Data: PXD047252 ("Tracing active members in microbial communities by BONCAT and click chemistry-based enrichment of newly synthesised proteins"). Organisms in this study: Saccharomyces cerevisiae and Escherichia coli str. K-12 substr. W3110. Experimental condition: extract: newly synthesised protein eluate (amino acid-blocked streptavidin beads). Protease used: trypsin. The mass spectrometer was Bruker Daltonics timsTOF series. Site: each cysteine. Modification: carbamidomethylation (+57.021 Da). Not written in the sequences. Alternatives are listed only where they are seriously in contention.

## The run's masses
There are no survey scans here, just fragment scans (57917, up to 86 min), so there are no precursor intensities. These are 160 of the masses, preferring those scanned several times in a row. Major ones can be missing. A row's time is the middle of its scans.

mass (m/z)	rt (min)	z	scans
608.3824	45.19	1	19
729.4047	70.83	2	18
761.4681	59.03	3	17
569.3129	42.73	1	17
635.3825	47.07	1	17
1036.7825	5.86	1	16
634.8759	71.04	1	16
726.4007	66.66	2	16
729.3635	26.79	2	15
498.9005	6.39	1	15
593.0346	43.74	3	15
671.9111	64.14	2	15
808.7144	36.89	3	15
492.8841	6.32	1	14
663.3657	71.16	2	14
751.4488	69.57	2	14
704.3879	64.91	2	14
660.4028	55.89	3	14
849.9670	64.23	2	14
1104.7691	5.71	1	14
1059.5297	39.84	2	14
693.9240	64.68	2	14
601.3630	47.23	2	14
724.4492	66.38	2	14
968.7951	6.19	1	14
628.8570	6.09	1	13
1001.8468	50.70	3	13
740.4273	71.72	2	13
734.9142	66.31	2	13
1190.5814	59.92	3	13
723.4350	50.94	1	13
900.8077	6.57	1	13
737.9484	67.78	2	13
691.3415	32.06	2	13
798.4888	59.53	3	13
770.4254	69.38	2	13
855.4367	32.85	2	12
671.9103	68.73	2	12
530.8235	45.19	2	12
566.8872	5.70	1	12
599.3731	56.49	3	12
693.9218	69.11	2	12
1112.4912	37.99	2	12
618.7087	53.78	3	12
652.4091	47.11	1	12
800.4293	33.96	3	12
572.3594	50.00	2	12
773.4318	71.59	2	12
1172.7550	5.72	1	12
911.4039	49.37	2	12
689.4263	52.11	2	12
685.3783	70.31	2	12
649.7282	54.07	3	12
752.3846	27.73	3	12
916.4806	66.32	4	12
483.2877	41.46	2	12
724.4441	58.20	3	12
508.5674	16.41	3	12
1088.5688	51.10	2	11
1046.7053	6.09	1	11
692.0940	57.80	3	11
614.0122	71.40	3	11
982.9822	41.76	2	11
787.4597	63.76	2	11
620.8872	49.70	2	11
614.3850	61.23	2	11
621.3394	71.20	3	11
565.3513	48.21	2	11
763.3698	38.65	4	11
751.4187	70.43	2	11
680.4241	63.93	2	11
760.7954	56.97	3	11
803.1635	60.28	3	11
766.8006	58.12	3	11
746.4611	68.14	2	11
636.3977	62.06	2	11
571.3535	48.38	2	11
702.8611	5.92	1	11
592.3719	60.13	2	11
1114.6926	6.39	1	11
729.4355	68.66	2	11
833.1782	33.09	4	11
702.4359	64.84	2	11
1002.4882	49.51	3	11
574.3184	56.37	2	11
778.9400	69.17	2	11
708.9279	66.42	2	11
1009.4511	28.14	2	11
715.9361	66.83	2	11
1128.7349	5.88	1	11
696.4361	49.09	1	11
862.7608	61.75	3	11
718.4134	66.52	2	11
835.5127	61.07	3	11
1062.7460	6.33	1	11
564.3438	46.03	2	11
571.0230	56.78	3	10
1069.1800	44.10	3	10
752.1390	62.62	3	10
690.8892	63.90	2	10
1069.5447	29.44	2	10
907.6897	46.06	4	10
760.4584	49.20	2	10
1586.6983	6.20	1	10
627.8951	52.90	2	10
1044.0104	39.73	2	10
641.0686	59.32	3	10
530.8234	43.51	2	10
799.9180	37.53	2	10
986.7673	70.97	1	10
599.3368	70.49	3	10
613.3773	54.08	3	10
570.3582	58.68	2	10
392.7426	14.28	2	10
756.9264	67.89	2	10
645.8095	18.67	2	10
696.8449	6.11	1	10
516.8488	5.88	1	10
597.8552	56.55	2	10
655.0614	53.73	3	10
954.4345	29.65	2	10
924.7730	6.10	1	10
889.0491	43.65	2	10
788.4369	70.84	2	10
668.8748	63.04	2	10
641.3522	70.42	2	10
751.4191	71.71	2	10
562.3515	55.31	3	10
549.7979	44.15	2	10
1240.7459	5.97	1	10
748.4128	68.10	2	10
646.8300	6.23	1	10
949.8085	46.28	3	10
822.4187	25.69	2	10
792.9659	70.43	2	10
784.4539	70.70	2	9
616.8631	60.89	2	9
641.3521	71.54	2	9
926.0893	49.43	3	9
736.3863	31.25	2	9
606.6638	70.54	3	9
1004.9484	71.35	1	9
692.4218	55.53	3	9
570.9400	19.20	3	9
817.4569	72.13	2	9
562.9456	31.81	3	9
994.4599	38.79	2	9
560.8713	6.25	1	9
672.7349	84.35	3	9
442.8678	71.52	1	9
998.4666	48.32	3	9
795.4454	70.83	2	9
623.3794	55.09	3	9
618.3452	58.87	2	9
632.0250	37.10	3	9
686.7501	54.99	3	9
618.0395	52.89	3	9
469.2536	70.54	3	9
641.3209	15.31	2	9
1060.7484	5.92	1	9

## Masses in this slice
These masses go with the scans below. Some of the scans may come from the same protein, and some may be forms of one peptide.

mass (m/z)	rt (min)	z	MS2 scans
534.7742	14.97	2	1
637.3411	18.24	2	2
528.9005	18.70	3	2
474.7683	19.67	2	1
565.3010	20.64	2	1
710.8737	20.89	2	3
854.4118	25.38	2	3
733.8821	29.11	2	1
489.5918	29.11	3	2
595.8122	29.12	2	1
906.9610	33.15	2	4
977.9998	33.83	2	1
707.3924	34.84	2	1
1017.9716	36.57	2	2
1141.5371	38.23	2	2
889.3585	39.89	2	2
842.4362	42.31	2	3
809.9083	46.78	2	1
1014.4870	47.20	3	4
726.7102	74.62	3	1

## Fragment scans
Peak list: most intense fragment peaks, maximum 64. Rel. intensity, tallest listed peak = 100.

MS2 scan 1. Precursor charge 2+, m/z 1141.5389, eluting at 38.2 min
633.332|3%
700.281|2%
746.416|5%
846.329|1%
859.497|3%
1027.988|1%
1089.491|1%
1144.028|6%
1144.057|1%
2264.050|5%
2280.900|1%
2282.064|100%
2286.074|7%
Peptide: LNGDNGEYTCDALIIATGASAR
Match confidence: 0.60
Other possibilities: none
Source protein: Thioredoxin reductase (trxB, P0A9P5), if the peptide is right
Peak labels: 2282.064 = prec | 746.416 = y8 | 633.332 = y7 | 859.497 = y9 | 700.281 = b7 | 1027.988 = y20++ | 846.329 = b8-NH3

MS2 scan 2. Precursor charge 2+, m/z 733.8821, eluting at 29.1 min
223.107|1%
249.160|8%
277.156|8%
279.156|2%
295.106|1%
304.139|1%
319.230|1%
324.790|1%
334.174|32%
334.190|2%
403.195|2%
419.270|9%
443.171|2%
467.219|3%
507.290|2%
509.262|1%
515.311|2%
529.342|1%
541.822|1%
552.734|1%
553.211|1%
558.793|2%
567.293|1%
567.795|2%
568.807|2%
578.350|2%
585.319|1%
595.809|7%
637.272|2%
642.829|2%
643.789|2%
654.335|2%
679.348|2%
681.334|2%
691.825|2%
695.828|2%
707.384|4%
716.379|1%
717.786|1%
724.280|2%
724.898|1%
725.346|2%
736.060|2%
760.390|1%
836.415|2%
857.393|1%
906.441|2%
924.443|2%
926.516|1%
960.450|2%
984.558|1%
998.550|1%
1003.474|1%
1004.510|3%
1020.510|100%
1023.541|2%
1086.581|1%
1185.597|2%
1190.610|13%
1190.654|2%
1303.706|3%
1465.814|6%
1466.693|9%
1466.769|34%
Peptide: YLGLPSEEAFKGR
Match confidence: 0.99
Other possibilities: none
Source protein: Thioredoxin reductase (trxB, P0A9P5)
Peak labels: 1020.510 = y9 | 1466.769 = prec | 334.174 = b3 | 1190.610 = y11 | 249.160 = a2 | 277.156 = b2 | 595.809 = y11++ | 707.384 = y6 | 1303.706 = y12 | 906.441 = y8-NH3 | 836.415 = y7 | 960.450 = b9 | 578.350 = y5 | 558.793 = y10-NH3++ | 1003.474 = y9-NH3 | 760.390 = b7 | 567.293 = y10++

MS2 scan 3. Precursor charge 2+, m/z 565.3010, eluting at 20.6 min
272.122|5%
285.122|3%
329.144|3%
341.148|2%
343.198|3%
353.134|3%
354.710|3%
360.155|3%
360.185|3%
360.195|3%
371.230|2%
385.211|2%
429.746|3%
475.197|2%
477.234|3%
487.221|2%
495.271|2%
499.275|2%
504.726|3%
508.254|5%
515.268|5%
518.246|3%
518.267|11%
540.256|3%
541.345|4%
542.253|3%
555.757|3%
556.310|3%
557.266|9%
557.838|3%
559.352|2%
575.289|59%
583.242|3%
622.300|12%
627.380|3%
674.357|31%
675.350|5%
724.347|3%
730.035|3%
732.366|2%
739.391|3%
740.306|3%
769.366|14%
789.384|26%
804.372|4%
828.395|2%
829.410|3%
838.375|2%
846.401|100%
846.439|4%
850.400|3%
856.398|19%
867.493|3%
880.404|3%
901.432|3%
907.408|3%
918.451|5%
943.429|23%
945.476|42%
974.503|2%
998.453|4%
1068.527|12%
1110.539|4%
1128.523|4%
Peptide: ALVGDVGGTNAR
Match confidence: 0.99
Other possibilities: none
Source protein: Glucokinase (glk, P0A6V9)
Peak labels: 846.401 = y9 | 575.289 = y6 | 945.476 = y10 | 674.357 = y7 | 789.384 = y8 | 518.267 = y5 | 272.122 = internal VGD | 360.195 = y3 | 329.144 = internal GDVG | 828.395 = y9-H2O | 385.211 = internal LVGD

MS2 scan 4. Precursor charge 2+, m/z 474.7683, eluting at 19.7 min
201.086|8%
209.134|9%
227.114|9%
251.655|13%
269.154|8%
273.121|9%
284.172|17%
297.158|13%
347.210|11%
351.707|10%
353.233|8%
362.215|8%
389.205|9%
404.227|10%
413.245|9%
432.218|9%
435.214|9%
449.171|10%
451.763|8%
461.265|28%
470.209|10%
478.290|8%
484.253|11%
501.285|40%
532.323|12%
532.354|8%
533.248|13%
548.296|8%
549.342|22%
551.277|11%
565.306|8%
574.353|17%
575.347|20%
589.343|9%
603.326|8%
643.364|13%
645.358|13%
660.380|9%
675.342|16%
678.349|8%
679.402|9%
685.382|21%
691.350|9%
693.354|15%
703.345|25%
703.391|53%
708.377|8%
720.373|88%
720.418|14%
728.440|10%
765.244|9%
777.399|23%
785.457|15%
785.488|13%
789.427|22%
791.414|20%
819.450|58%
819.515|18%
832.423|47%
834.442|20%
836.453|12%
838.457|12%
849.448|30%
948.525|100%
Peptide: YGVKPGATR
Match confidence: 0.80
Other possibilities: none
Source protein: RNA chaperone ProQ (proQ, Q8XCM4), if the peptide is right
Peak labels: 948.525 = prec | 501.285 = y5 | 785.457 = y8 | 347.210 = y3 | 484.253 = y5-NH3 | 728.440 = y7 | 404.227 = y4

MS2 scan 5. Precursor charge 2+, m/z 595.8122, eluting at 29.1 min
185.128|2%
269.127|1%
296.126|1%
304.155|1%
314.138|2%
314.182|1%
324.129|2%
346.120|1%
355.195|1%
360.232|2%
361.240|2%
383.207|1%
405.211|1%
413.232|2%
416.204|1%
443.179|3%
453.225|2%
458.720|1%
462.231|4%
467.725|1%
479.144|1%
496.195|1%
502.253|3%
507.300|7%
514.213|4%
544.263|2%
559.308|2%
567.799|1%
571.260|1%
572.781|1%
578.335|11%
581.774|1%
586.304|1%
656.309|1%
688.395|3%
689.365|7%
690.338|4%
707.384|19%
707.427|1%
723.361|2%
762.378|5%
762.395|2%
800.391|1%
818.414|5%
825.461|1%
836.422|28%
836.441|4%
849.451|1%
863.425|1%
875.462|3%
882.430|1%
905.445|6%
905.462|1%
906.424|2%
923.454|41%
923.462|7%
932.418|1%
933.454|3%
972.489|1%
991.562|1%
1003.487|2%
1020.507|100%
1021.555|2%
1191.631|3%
Relative to scan 2, the neutral mass is about 276.14 Da lighter. Recurring here: scan 2's y5, y6, y7 and y9.
Peptide: GLPSEEAFKGR
Match confidence: 0.99
Other possibilities: none
Source protein: Thioredoxin reductase (trxB, P0A9P5)
Peak labels: 1020.507 = y9 | 923.454 = y8 | 836.422 = y7 | 707.384 = y6 | 578.335 = y5 | 689.365 = y6-H2O | 507.300 = y4 | 905.445 = y8-H2O | 818.414 = y7-H2O | 514.213 = internal PSEEA | 462.231 = y8++ | 443.179 = internal PSEE | 502.253 = y9-NH3++ | 360.232 = y3 | 906.424 = y8-NH3 | 1003.487 = y9-NH3 | 453.225 = y8-H2O++ | 346.120 = internal SEE | 355.195 = b4

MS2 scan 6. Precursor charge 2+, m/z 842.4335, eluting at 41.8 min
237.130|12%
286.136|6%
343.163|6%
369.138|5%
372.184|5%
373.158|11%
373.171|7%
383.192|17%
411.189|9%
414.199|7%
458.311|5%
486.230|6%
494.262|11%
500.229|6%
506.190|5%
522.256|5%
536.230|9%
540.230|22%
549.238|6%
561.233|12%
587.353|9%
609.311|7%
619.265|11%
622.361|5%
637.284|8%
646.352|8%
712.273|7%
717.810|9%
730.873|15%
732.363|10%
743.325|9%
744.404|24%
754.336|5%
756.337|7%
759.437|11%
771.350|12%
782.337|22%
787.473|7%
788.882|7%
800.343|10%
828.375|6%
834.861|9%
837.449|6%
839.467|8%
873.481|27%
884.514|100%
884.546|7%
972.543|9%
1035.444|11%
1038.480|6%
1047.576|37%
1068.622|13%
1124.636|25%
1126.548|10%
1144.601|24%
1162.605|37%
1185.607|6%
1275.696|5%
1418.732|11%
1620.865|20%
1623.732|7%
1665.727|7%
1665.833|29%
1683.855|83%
Peptide: TYSGLDYPSLEAVIR
Match confidence: 0.99
Other possibilities: none
Source protein: Glucokinase (glk, P0A6V9)
Peak labels: 884.514 = y8 | 1683.855 = prec | 1162.605 = y10 | 1047.576 = y9 | 1144.601 = y10-H2O | 782.337 = b7-H2O | 494.262 = a5 | 619.265 = b6-H2O | 800.343 = b7 | 587.353 = y5 | 637.284 = b6 | 787.473 = y7 | 373.171 = internal SGLD | 522.256 = b5 | 458.311 = y4 | 1275.696 = y11
Apparently also in the isolation window: NDIAM(ox)GPLINAAALER/2 at m/z 842.93, with 343.163 = b3 | 414.199 = b4 | 561.233 = b5 | 744.404 = y7 | 1124.636 = y11

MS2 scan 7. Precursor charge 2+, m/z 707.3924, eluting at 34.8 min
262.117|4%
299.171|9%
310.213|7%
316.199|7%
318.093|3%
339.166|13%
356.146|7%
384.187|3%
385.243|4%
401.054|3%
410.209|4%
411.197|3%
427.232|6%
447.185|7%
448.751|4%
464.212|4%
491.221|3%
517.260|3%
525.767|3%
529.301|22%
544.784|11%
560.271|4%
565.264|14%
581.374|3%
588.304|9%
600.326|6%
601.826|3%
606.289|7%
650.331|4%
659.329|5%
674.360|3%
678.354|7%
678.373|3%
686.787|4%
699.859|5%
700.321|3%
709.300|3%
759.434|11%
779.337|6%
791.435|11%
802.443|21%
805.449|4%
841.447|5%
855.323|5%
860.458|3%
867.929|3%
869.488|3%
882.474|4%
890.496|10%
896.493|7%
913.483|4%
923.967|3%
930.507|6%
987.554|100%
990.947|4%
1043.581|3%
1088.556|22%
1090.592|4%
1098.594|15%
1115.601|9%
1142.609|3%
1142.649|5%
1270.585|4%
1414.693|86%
Peptide: ANLQPVLITGMEK
Match confidence: 0.99
Other possibilities: none
Source protein: Thioredoxin reductase (trxB, P0A9P5)
Peak labels: 987.554 = y9 | 1098.594 = y10-NH3 | 565.264 = y5 | 791.435 = y7 | 890.496 = y8 | 299.171 = b3 | 1115.601 = y10 | 678.354 = y6 | 447.185 = y4-NH3 | 310.213 = internal PVL | 427.232 = b4 | 464.212 = y4 | 410.209 = b4-NH3 | 385.243 = internal LITG

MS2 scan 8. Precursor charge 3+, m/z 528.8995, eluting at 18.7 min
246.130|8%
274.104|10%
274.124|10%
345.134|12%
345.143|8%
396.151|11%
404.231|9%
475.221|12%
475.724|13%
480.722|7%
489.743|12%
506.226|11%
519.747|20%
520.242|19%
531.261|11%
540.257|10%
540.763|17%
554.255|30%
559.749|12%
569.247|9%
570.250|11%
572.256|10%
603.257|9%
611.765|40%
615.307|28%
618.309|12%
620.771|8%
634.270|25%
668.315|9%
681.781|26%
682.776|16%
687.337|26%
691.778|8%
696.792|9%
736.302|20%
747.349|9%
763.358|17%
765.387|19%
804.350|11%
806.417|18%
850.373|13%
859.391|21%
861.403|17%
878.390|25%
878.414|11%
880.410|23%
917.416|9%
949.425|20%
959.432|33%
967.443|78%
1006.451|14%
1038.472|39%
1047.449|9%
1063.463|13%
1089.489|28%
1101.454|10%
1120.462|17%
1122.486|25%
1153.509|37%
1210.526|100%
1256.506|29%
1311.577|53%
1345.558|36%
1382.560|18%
Peptide: DTGTGFCIGEVDEGK
Match confidence: 0.50
Other possibilities: M(ox)TSVGSQDTTGPMTR - 0.05
Source protein: Serine/threonine-protein phosphatase 4 regulatory subunit 3 (PSY2, P40164, Saccharomyces cerevisiae), if the peptide is right
Peak labels for the first candidate: 1210.526 = y11 | 1311.577 = y12 | 1153.509 = y10 | 1006.451 = y9 | 274.104 = b3

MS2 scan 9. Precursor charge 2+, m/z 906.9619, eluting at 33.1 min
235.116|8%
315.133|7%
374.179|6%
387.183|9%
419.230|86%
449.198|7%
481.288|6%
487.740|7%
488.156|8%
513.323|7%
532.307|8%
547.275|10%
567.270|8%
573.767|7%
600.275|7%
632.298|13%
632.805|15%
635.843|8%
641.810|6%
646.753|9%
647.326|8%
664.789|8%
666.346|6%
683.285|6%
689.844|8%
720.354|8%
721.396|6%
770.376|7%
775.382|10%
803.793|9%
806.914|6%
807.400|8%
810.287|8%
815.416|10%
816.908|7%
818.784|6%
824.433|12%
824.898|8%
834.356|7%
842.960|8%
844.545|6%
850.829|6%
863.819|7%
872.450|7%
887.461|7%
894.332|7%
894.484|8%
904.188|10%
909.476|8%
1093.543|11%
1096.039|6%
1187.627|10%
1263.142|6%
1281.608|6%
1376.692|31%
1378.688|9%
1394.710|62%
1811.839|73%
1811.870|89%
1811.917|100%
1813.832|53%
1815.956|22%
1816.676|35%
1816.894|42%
Peptide: VQSGIHGNATQTSIPGVF
Match confidence: 0.60
Other possibilities: none
Source protein: Thioredoxin reductase (trxB, P0A9P5), if the peptide is right
Peak labels: 419.230 = y4 | 1394.710 = b14 | 1376.692 = b14-H2O | 632.805 = b13-NH3++ | 824.433 = b17++ | 1093.543 = b11 | 815.416 = b17-H2O++ | 547.275 = b11++ | 775.382 = b8-H2O

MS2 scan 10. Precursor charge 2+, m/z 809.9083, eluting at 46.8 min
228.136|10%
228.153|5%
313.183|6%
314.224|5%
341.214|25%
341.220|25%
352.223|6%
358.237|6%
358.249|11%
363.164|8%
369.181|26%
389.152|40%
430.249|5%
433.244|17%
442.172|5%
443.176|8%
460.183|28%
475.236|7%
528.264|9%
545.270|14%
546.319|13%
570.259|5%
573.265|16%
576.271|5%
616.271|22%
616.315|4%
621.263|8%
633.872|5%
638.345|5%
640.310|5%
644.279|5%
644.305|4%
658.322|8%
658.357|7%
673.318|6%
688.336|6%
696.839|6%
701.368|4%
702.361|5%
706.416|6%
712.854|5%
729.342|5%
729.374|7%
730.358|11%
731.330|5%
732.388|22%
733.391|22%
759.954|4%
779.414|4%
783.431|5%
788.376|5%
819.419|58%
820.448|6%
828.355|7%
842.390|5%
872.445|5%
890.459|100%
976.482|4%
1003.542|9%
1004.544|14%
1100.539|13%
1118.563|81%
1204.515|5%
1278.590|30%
Peptide: (carb)-LALCDIASGEISQAK
Match confidence: 0.85
Other possibilities: none
Source protein: Glucokinase (glk, P0A6V9)
Peak labels: 890.459 = y9 | 1118.563 = y11 | 819.419 = y8 | 1278.590 = y12 | 460.183 = internal ALCD | 341.220 = b3 | 616.271 = b5 | 732.388 = y7 | 433.244 = y4 | 1100.539 = y11-H2O | 546.319 = y5 | 228.136 = b2 | 1003.542 = y10 | 729.374 = b6 | 872.445 = y9-H2O | 701.368 = a6

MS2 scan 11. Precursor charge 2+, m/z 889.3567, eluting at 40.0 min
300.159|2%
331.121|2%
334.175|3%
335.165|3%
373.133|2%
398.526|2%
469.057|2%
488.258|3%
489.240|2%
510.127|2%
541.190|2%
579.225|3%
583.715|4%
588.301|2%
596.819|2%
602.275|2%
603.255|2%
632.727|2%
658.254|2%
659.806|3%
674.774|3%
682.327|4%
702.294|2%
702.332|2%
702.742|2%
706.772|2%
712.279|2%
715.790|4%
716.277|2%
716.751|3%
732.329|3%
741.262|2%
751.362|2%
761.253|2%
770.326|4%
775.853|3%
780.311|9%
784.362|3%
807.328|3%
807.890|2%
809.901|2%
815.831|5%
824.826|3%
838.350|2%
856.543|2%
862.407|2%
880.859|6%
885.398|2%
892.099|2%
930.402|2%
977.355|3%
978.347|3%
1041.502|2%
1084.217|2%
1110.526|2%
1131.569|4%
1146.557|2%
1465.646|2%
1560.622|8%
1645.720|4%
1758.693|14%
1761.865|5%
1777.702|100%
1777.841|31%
Peptide: not identified

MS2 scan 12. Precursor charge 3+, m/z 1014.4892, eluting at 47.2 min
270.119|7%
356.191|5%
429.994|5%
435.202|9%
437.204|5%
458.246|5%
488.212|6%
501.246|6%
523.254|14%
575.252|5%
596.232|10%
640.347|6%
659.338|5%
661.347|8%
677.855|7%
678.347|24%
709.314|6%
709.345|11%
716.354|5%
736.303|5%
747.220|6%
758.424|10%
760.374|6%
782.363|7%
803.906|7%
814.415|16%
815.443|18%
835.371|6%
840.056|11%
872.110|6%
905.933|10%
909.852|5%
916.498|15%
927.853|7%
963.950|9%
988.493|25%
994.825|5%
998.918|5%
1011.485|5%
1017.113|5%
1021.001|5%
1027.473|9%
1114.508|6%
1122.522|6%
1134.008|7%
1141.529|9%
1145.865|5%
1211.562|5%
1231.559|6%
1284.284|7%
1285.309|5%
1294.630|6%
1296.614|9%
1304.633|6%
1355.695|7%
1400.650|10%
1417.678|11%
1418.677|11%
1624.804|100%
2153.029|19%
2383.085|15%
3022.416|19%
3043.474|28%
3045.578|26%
Peptide: GGQLTTTTEVENWPGDPNDLTGPLLMER
Match confidence: 0.90
Other possibilities: none
Source protein: Thioredoxin reductase (trxB, P0A9P5)
Peak labels: 1624.804 = y15 | 988.493 = b10 | 678.347 = y12++ | 2153.029 = y19 | 815.443 = y7 | 2383.085 = y21 | 916.498 = y8 | 1418.677 = b13 13C | 1417.678 = b13 | 596.232 = internal PGDPND | 758.424 = y6 | 905.933 = y16++ | 1400.650 = b13-NH3 | 1141.529 = y20++ | 435.202 = y3 | 1027.473 = y18++ | 803.906 = y15-H2O++ | 1355.695 = y12 | 760.374 = b8 | 1231.559 = b12 | 356.191 = b4 | 659.338 = b7

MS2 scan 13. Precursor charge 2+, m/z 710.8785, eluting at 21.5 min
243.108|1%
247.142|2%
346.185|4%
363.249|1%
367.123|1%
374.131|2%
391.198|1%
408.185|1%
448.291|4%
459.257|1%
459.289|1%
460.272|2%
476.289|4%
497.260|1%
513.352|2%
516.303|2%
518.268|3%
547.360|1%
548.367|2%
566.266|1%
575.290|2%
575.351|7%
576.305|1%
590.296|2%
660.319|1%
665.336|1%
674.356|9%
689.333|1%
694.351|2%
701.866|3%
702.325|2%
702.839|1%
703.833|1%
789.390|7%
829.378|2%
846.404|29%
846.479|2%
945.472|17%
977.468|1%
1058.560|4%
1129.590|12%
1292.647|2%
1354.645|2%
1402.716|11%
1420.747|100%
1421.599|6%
Compared with scan 3, this peptide measures about 291.15 Da heavier. Recurring here: that scan's y5, y6, y7, y8, y9 and y10.
Peptide: KYALVGDVGGTNAR
Match confidence: 0.99
Other possibilities: none
Source protein: Glucokinase (glk, P0A6V9)
Peak labels: 1420.747 = prec | 846.404 = y9 | 945.472 = y10 | 1129.590 = y12 | 674.356 = y7 | 575.351 = b5 | 789.390 = y8 | 1058.560 = y11 | 448.291 = a4 | 476.289 = b4 | 701.866 = prec-H2O++ | 518.268 = y5 | 1292.647 = y13 | 575.290 = y6 | 829.378 = y9-NH3 | 846.479 = b8 | 459.257 = b4-NH3 | 547.360 = a5

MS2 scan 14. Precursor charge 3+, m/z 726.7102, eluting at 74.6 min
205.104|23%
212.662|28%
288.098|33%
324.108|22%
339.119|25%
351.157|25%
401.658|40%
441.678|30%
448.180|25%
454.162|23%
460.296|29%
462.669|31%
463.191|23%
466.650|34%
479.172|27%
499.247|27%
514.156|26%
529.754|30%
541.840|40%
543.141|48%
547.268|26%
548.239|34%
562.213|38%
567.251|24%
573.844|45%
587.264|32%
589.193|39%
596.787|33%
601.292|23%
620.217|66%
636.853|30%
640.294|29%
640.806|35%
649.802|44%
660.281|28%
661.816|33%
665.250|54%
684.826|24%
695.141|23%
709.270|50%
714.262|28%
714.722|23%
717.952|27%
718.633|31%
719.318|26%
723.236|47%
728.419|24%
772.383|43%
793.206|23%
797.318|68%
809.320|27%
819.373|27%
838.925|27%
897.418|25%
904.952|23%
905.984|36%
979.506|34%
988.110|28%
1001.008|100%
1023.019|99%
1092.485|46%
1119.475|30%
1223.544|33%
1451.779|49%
Peptide: none found

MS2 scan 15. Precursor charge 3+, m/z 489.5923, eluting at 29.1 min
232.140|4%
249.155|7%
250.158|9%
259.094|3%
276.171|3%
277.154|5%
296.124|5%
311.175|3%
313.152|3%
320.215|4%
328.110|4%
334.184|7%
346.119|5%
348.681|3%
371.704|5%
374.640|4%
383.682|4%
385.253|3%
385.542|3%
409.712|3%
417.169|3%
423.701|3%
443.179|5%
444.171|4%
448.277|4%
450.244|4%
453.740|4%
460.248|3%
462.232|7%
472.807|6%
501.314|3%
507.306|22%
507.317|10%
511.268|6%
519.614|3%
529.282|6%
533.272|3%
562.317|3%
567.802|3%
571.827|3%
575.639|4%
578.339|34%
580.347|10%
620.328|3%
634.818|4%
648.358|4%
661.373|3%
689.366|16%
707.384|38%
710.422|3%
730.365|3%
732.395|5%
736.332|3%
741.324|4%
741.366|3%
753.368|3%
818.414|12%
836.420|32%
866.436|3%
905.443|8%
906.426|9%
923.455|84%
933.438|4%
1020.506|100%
The same neutral mass as scan 2, at another charge and at about the same time. Recurring here: scan 2's b2, y5, y6, y7 and y9.
Peptide: YLGLPSEEAFKGR
Match confidence: 0.99
Other possibilities: none
Source protein: Thioredoxin reductase (trxB, P0A9P5)
Peak labels: 1020.506 = y9 | 923.455 = y8 | 707.384 = y6 | 578.339 = y5 | 836.420 = y7 | 507.306 = y4 | 689.366 = y6-H2O | 818.414 = y7-H2O | 906.426 = y8-NH3 | 905.443 = y8-H2O | 462.232 = y8++ | 277.154 = b2 | 443.179 = internal PSEE | 232.140 = y2 | 409.712 = y7-H2O++ | 276.171 = internal FK | 259.094 = internal EE

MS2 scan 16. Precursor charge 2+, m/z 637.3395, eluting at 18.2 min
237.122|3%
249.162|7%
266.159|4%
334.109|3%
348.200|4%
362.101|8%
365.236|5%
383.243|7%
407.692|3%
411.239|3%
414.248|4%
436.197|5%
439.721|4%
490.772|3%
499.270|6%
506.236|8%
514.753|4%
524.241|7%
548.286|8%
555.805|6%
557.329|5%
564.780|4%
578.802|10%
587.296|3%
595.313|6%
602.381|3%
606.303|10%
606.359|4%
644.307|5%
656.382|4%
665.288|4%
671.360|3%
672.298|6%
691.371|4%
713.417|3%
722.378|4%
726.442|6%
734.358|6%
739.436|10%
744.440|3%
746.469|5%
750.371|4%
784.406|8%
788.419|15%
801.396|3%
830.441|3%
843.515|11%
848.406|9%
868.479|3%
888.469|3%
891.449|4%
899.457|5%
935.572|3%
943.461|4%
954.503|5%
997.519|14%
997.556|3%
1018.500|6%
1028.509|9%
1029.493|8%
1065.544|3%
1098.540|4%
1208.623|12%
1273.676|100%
Peptide: YLEEHKVEVK
Match confidence: 0.99
Other possibilities: none
Source protein: Glucokinase (glk, P0A6V9)
Peak labels: 1273.676 = prec | 997.519 = y8 | 739.436 = y6 | 1028.509 = b8 | 506.236 = b8-NH3++ | 249.162 = a2 | 499.270 = y8++ | 555.805 = y9++ | 672.298 = b5 | 899.457 = b7 | 514.753 = b8++ | 868.479 = y7 | 602.381 = y5

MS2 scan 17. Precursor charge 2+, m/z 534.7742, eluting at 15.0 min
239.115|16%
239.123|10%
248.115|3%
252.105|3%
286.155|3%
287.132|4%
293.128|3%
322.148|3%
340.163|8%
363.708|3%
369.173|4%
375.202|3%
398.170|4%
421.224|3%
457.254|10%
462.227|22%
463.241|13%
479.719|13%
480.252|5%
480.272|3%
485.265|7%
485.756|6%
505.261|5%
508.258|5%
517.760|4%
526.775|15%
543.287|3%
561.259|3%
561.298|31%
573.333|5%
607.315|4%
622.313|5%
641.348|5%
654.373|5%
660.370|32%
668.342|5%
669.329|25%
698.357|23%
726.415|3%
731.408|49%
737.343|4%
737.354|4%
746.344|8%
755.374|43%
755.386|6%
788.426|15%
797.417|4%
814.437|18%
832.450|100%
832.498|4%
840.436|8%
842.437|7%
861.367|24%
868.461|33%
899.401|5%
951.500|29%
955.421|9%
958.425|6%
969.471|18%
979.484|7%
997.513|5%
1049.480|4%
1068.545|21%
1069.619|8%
Peptide: AEIGHVSAER
Match confidence: 0.99
Other possibilities: none
Source protein: Glucokinase (glk, P0A6V9)
Peak labels: 755.374 = y7 | 868.461 = y8 | 561.298 = y5 | 698.357 = y6 | 462.227 = y4 | 1068.545 = prec | 979.484 = y9-H2O | 480.252 = a5 | 508.258 = b5 | 997.513 = y9 | 737.354 = y7-H2O | 287.132 = y2-NH3 | 607.315 = b6 | 375.202 = y3 | 286.155 = y2-H2O | 543.287 = y5-H2O

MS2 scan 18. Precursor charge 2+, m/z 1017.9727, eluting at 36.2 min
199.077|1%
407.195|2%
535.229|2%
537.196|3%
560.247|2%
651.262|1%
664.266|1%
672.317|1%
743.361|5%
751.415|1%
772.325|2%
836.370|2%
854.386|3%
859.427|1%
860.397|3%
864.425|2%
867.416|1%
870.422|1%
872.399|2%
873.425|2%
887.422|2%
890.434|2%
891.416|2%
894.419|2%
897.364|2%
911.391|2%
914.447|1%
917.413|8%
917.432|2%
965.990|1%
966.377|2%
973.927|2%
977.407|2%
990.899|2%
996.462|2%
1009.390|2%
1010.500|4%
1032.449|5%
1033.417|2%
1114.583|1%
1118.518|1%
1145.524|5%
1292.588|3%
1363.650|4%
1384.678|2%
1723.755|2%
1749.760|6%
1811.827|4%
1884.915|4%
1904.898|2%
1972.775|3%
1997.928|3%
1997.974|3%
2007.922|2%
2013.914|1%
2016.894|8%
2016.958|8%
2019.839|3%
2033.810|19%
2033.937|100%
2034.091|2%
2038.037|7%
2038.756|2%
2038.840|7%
Peptide: LTAEEQAFLDGPVEEACR
Match confidence: 0.99
Other possibilities: none
Source protein: Acyl-coenzyme A dehydrogenase (fadE, Q8X7R2)
Peak labels: 917.413 = y8 | 1749.760 = y15 | 1032.449 = y9 | 743.361 = b7 | 1145.524 = y10 | 1363.650 = y12 | 1292.588 = y11 | 860.397 = y7 | 872.399 = b8-H2O | 890.434 = b8 | 535.229 = y4 | 664.266 = y5 | 672.317 = b6 | 1118.518 = b10

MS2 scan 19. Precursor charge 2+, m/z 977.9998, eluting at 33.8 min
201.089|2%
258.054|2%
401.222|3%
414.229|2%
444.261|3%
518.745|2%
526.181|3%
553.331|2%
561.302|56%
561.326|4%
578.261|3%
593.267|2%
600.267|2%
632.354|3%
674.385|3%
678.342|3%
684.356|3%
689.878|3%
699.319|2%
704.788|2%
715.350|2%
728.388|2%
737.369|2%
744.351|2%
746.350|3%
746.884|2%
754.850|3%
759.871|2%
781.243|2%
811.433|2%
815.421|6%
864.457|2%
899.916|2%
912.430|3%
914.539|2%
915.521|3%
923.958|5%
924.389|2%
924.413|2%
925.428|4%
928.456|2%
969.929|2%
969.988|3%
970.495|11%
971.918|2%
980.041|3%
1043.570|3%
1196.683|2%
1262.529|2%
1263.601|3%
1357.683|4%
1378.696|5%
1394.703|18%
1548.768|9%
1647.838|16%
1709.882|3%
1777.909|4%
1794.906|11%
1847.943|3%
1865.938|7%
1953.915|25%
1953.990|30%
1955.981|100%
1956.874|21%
Peptide: VQSGIHGNATQTSIPGVFAA
Match confidence: 0.90
Other possibilities: none
Source protein: Thioredoxin reductase (trxB, P0A9P5)
Peak labels: 561.302 = y6 | 1394.703 = b14 | 1647.838 = b17 | 1794.906 = b18 | 1548.768 = b16 | 1865.938 = b19 | 815.421 = b17-H2O++ | 1847.943 = b19-H2O | 674.385 = y7 | 1263.601 = b13-H2O | 737.369 = b15-H2O++ | 928.456 = y19++

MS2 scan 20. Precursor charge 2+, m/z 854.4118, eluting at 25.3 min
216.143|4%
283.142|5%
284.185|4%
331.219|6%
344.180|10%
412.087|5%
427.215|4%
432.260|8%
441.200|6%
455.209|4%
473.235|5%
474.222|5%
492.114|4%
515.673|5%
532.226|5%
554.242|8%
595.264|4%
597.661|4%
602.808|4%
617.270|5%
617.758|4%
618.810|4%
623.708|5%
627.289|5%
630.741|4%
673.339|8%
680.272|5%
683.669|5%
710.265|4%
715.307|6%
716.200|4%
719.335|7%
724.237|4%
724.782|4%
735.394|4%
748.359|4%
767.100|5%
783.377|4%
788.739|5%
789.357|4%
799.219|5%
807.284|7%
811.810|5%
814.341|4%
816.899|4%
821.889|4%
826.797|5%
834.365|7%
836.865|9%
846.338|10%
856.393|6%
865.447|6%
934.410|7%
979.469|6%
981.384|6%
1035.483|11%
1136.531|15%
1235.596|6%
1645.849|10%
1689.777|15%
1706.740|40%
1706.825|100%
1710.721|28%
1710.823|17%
Peptide: TLEEVTGDQM(ox)GVTGVR
Match confidence: 0.90
Other possibilities: none
Source protein: Thioredoxin reductase (trxB, P0A9P5)
Peak labels: 1136.531 = y11 | 1035.483 = y10 | 344.180 = b3 | 673.339 = b6 | 432.260 = y4 | 1235.596 = y12 | 455.209 = b4-H2O

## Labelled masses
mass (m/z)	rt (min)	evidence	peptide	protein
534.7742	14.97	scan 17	AEIGHVSAER	glk
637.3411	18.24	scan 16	YLEEHKVEVK	glk
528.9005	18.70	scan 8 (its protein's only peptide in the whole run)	DTGTGFCIGEVDEGK (uncertain)	PSY2, if the peptide is right (rests on one peptide)
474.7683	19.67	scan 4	YGVKPGATR (uncertain)	proQ, if the peptide is right
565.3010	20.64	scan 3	ALVGDVGGTNAR	glk
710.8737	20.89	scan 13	KYALVGDVGGTNAR	glk
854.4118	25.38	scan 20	TLEEVTGDQM(ox)GVTGVR	trxB
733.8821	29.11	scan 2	YLGLPSEEAFKGR	trxB
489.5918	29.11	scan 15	YLGLPSEEAFKGR	trxB
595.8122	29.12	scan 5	GLPSEEAFKGR	trxB
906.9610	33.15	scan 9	VQSGIHGNATQTSIPGVF (uncertain)	trxB, if the peptide is right
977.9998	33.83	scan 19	VQSGIHGNATQTSIPGVFAA	trxB
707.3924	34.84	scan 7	ANLQPVLITGMEK	trxB
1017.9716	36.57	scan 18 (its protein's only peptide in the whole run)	LTAEEQAFLDGPVEEACR	fadE (rests on one peptide)
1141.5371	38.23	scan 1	LNGDNGEYTCDALIIATGASAR (uncertain)	trxB, if the peptide is right
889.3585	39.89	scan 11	unknown	-
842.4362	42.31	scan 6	TYSGLDYPSLEAVIR	glk
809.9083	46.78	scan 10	(carb)-LALCDIASGEISQAK	glk
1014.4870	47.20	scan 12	GGQLTTTTEVENWPGDPNDLTGPLLMER	trxB
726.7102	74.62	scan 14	unknown	-

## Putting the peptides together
- Scans 2, 5, 7, 12, 15, 19 and 20: 6 peptides of Thioredoxin reductase (trxB, P0A9P5). These scans cover residues 28-68, 119-131, 207-222 and 266-285 of its 321 residues. Scans 1 and 9 may belong here too.
- Scans 3, 6, 10, 13, 16 and 17: 6 peptides of Glucokinase (glk, P0A6V9). These scans cover residues 3-46, 48-57 and 179-188 of its 321 residues.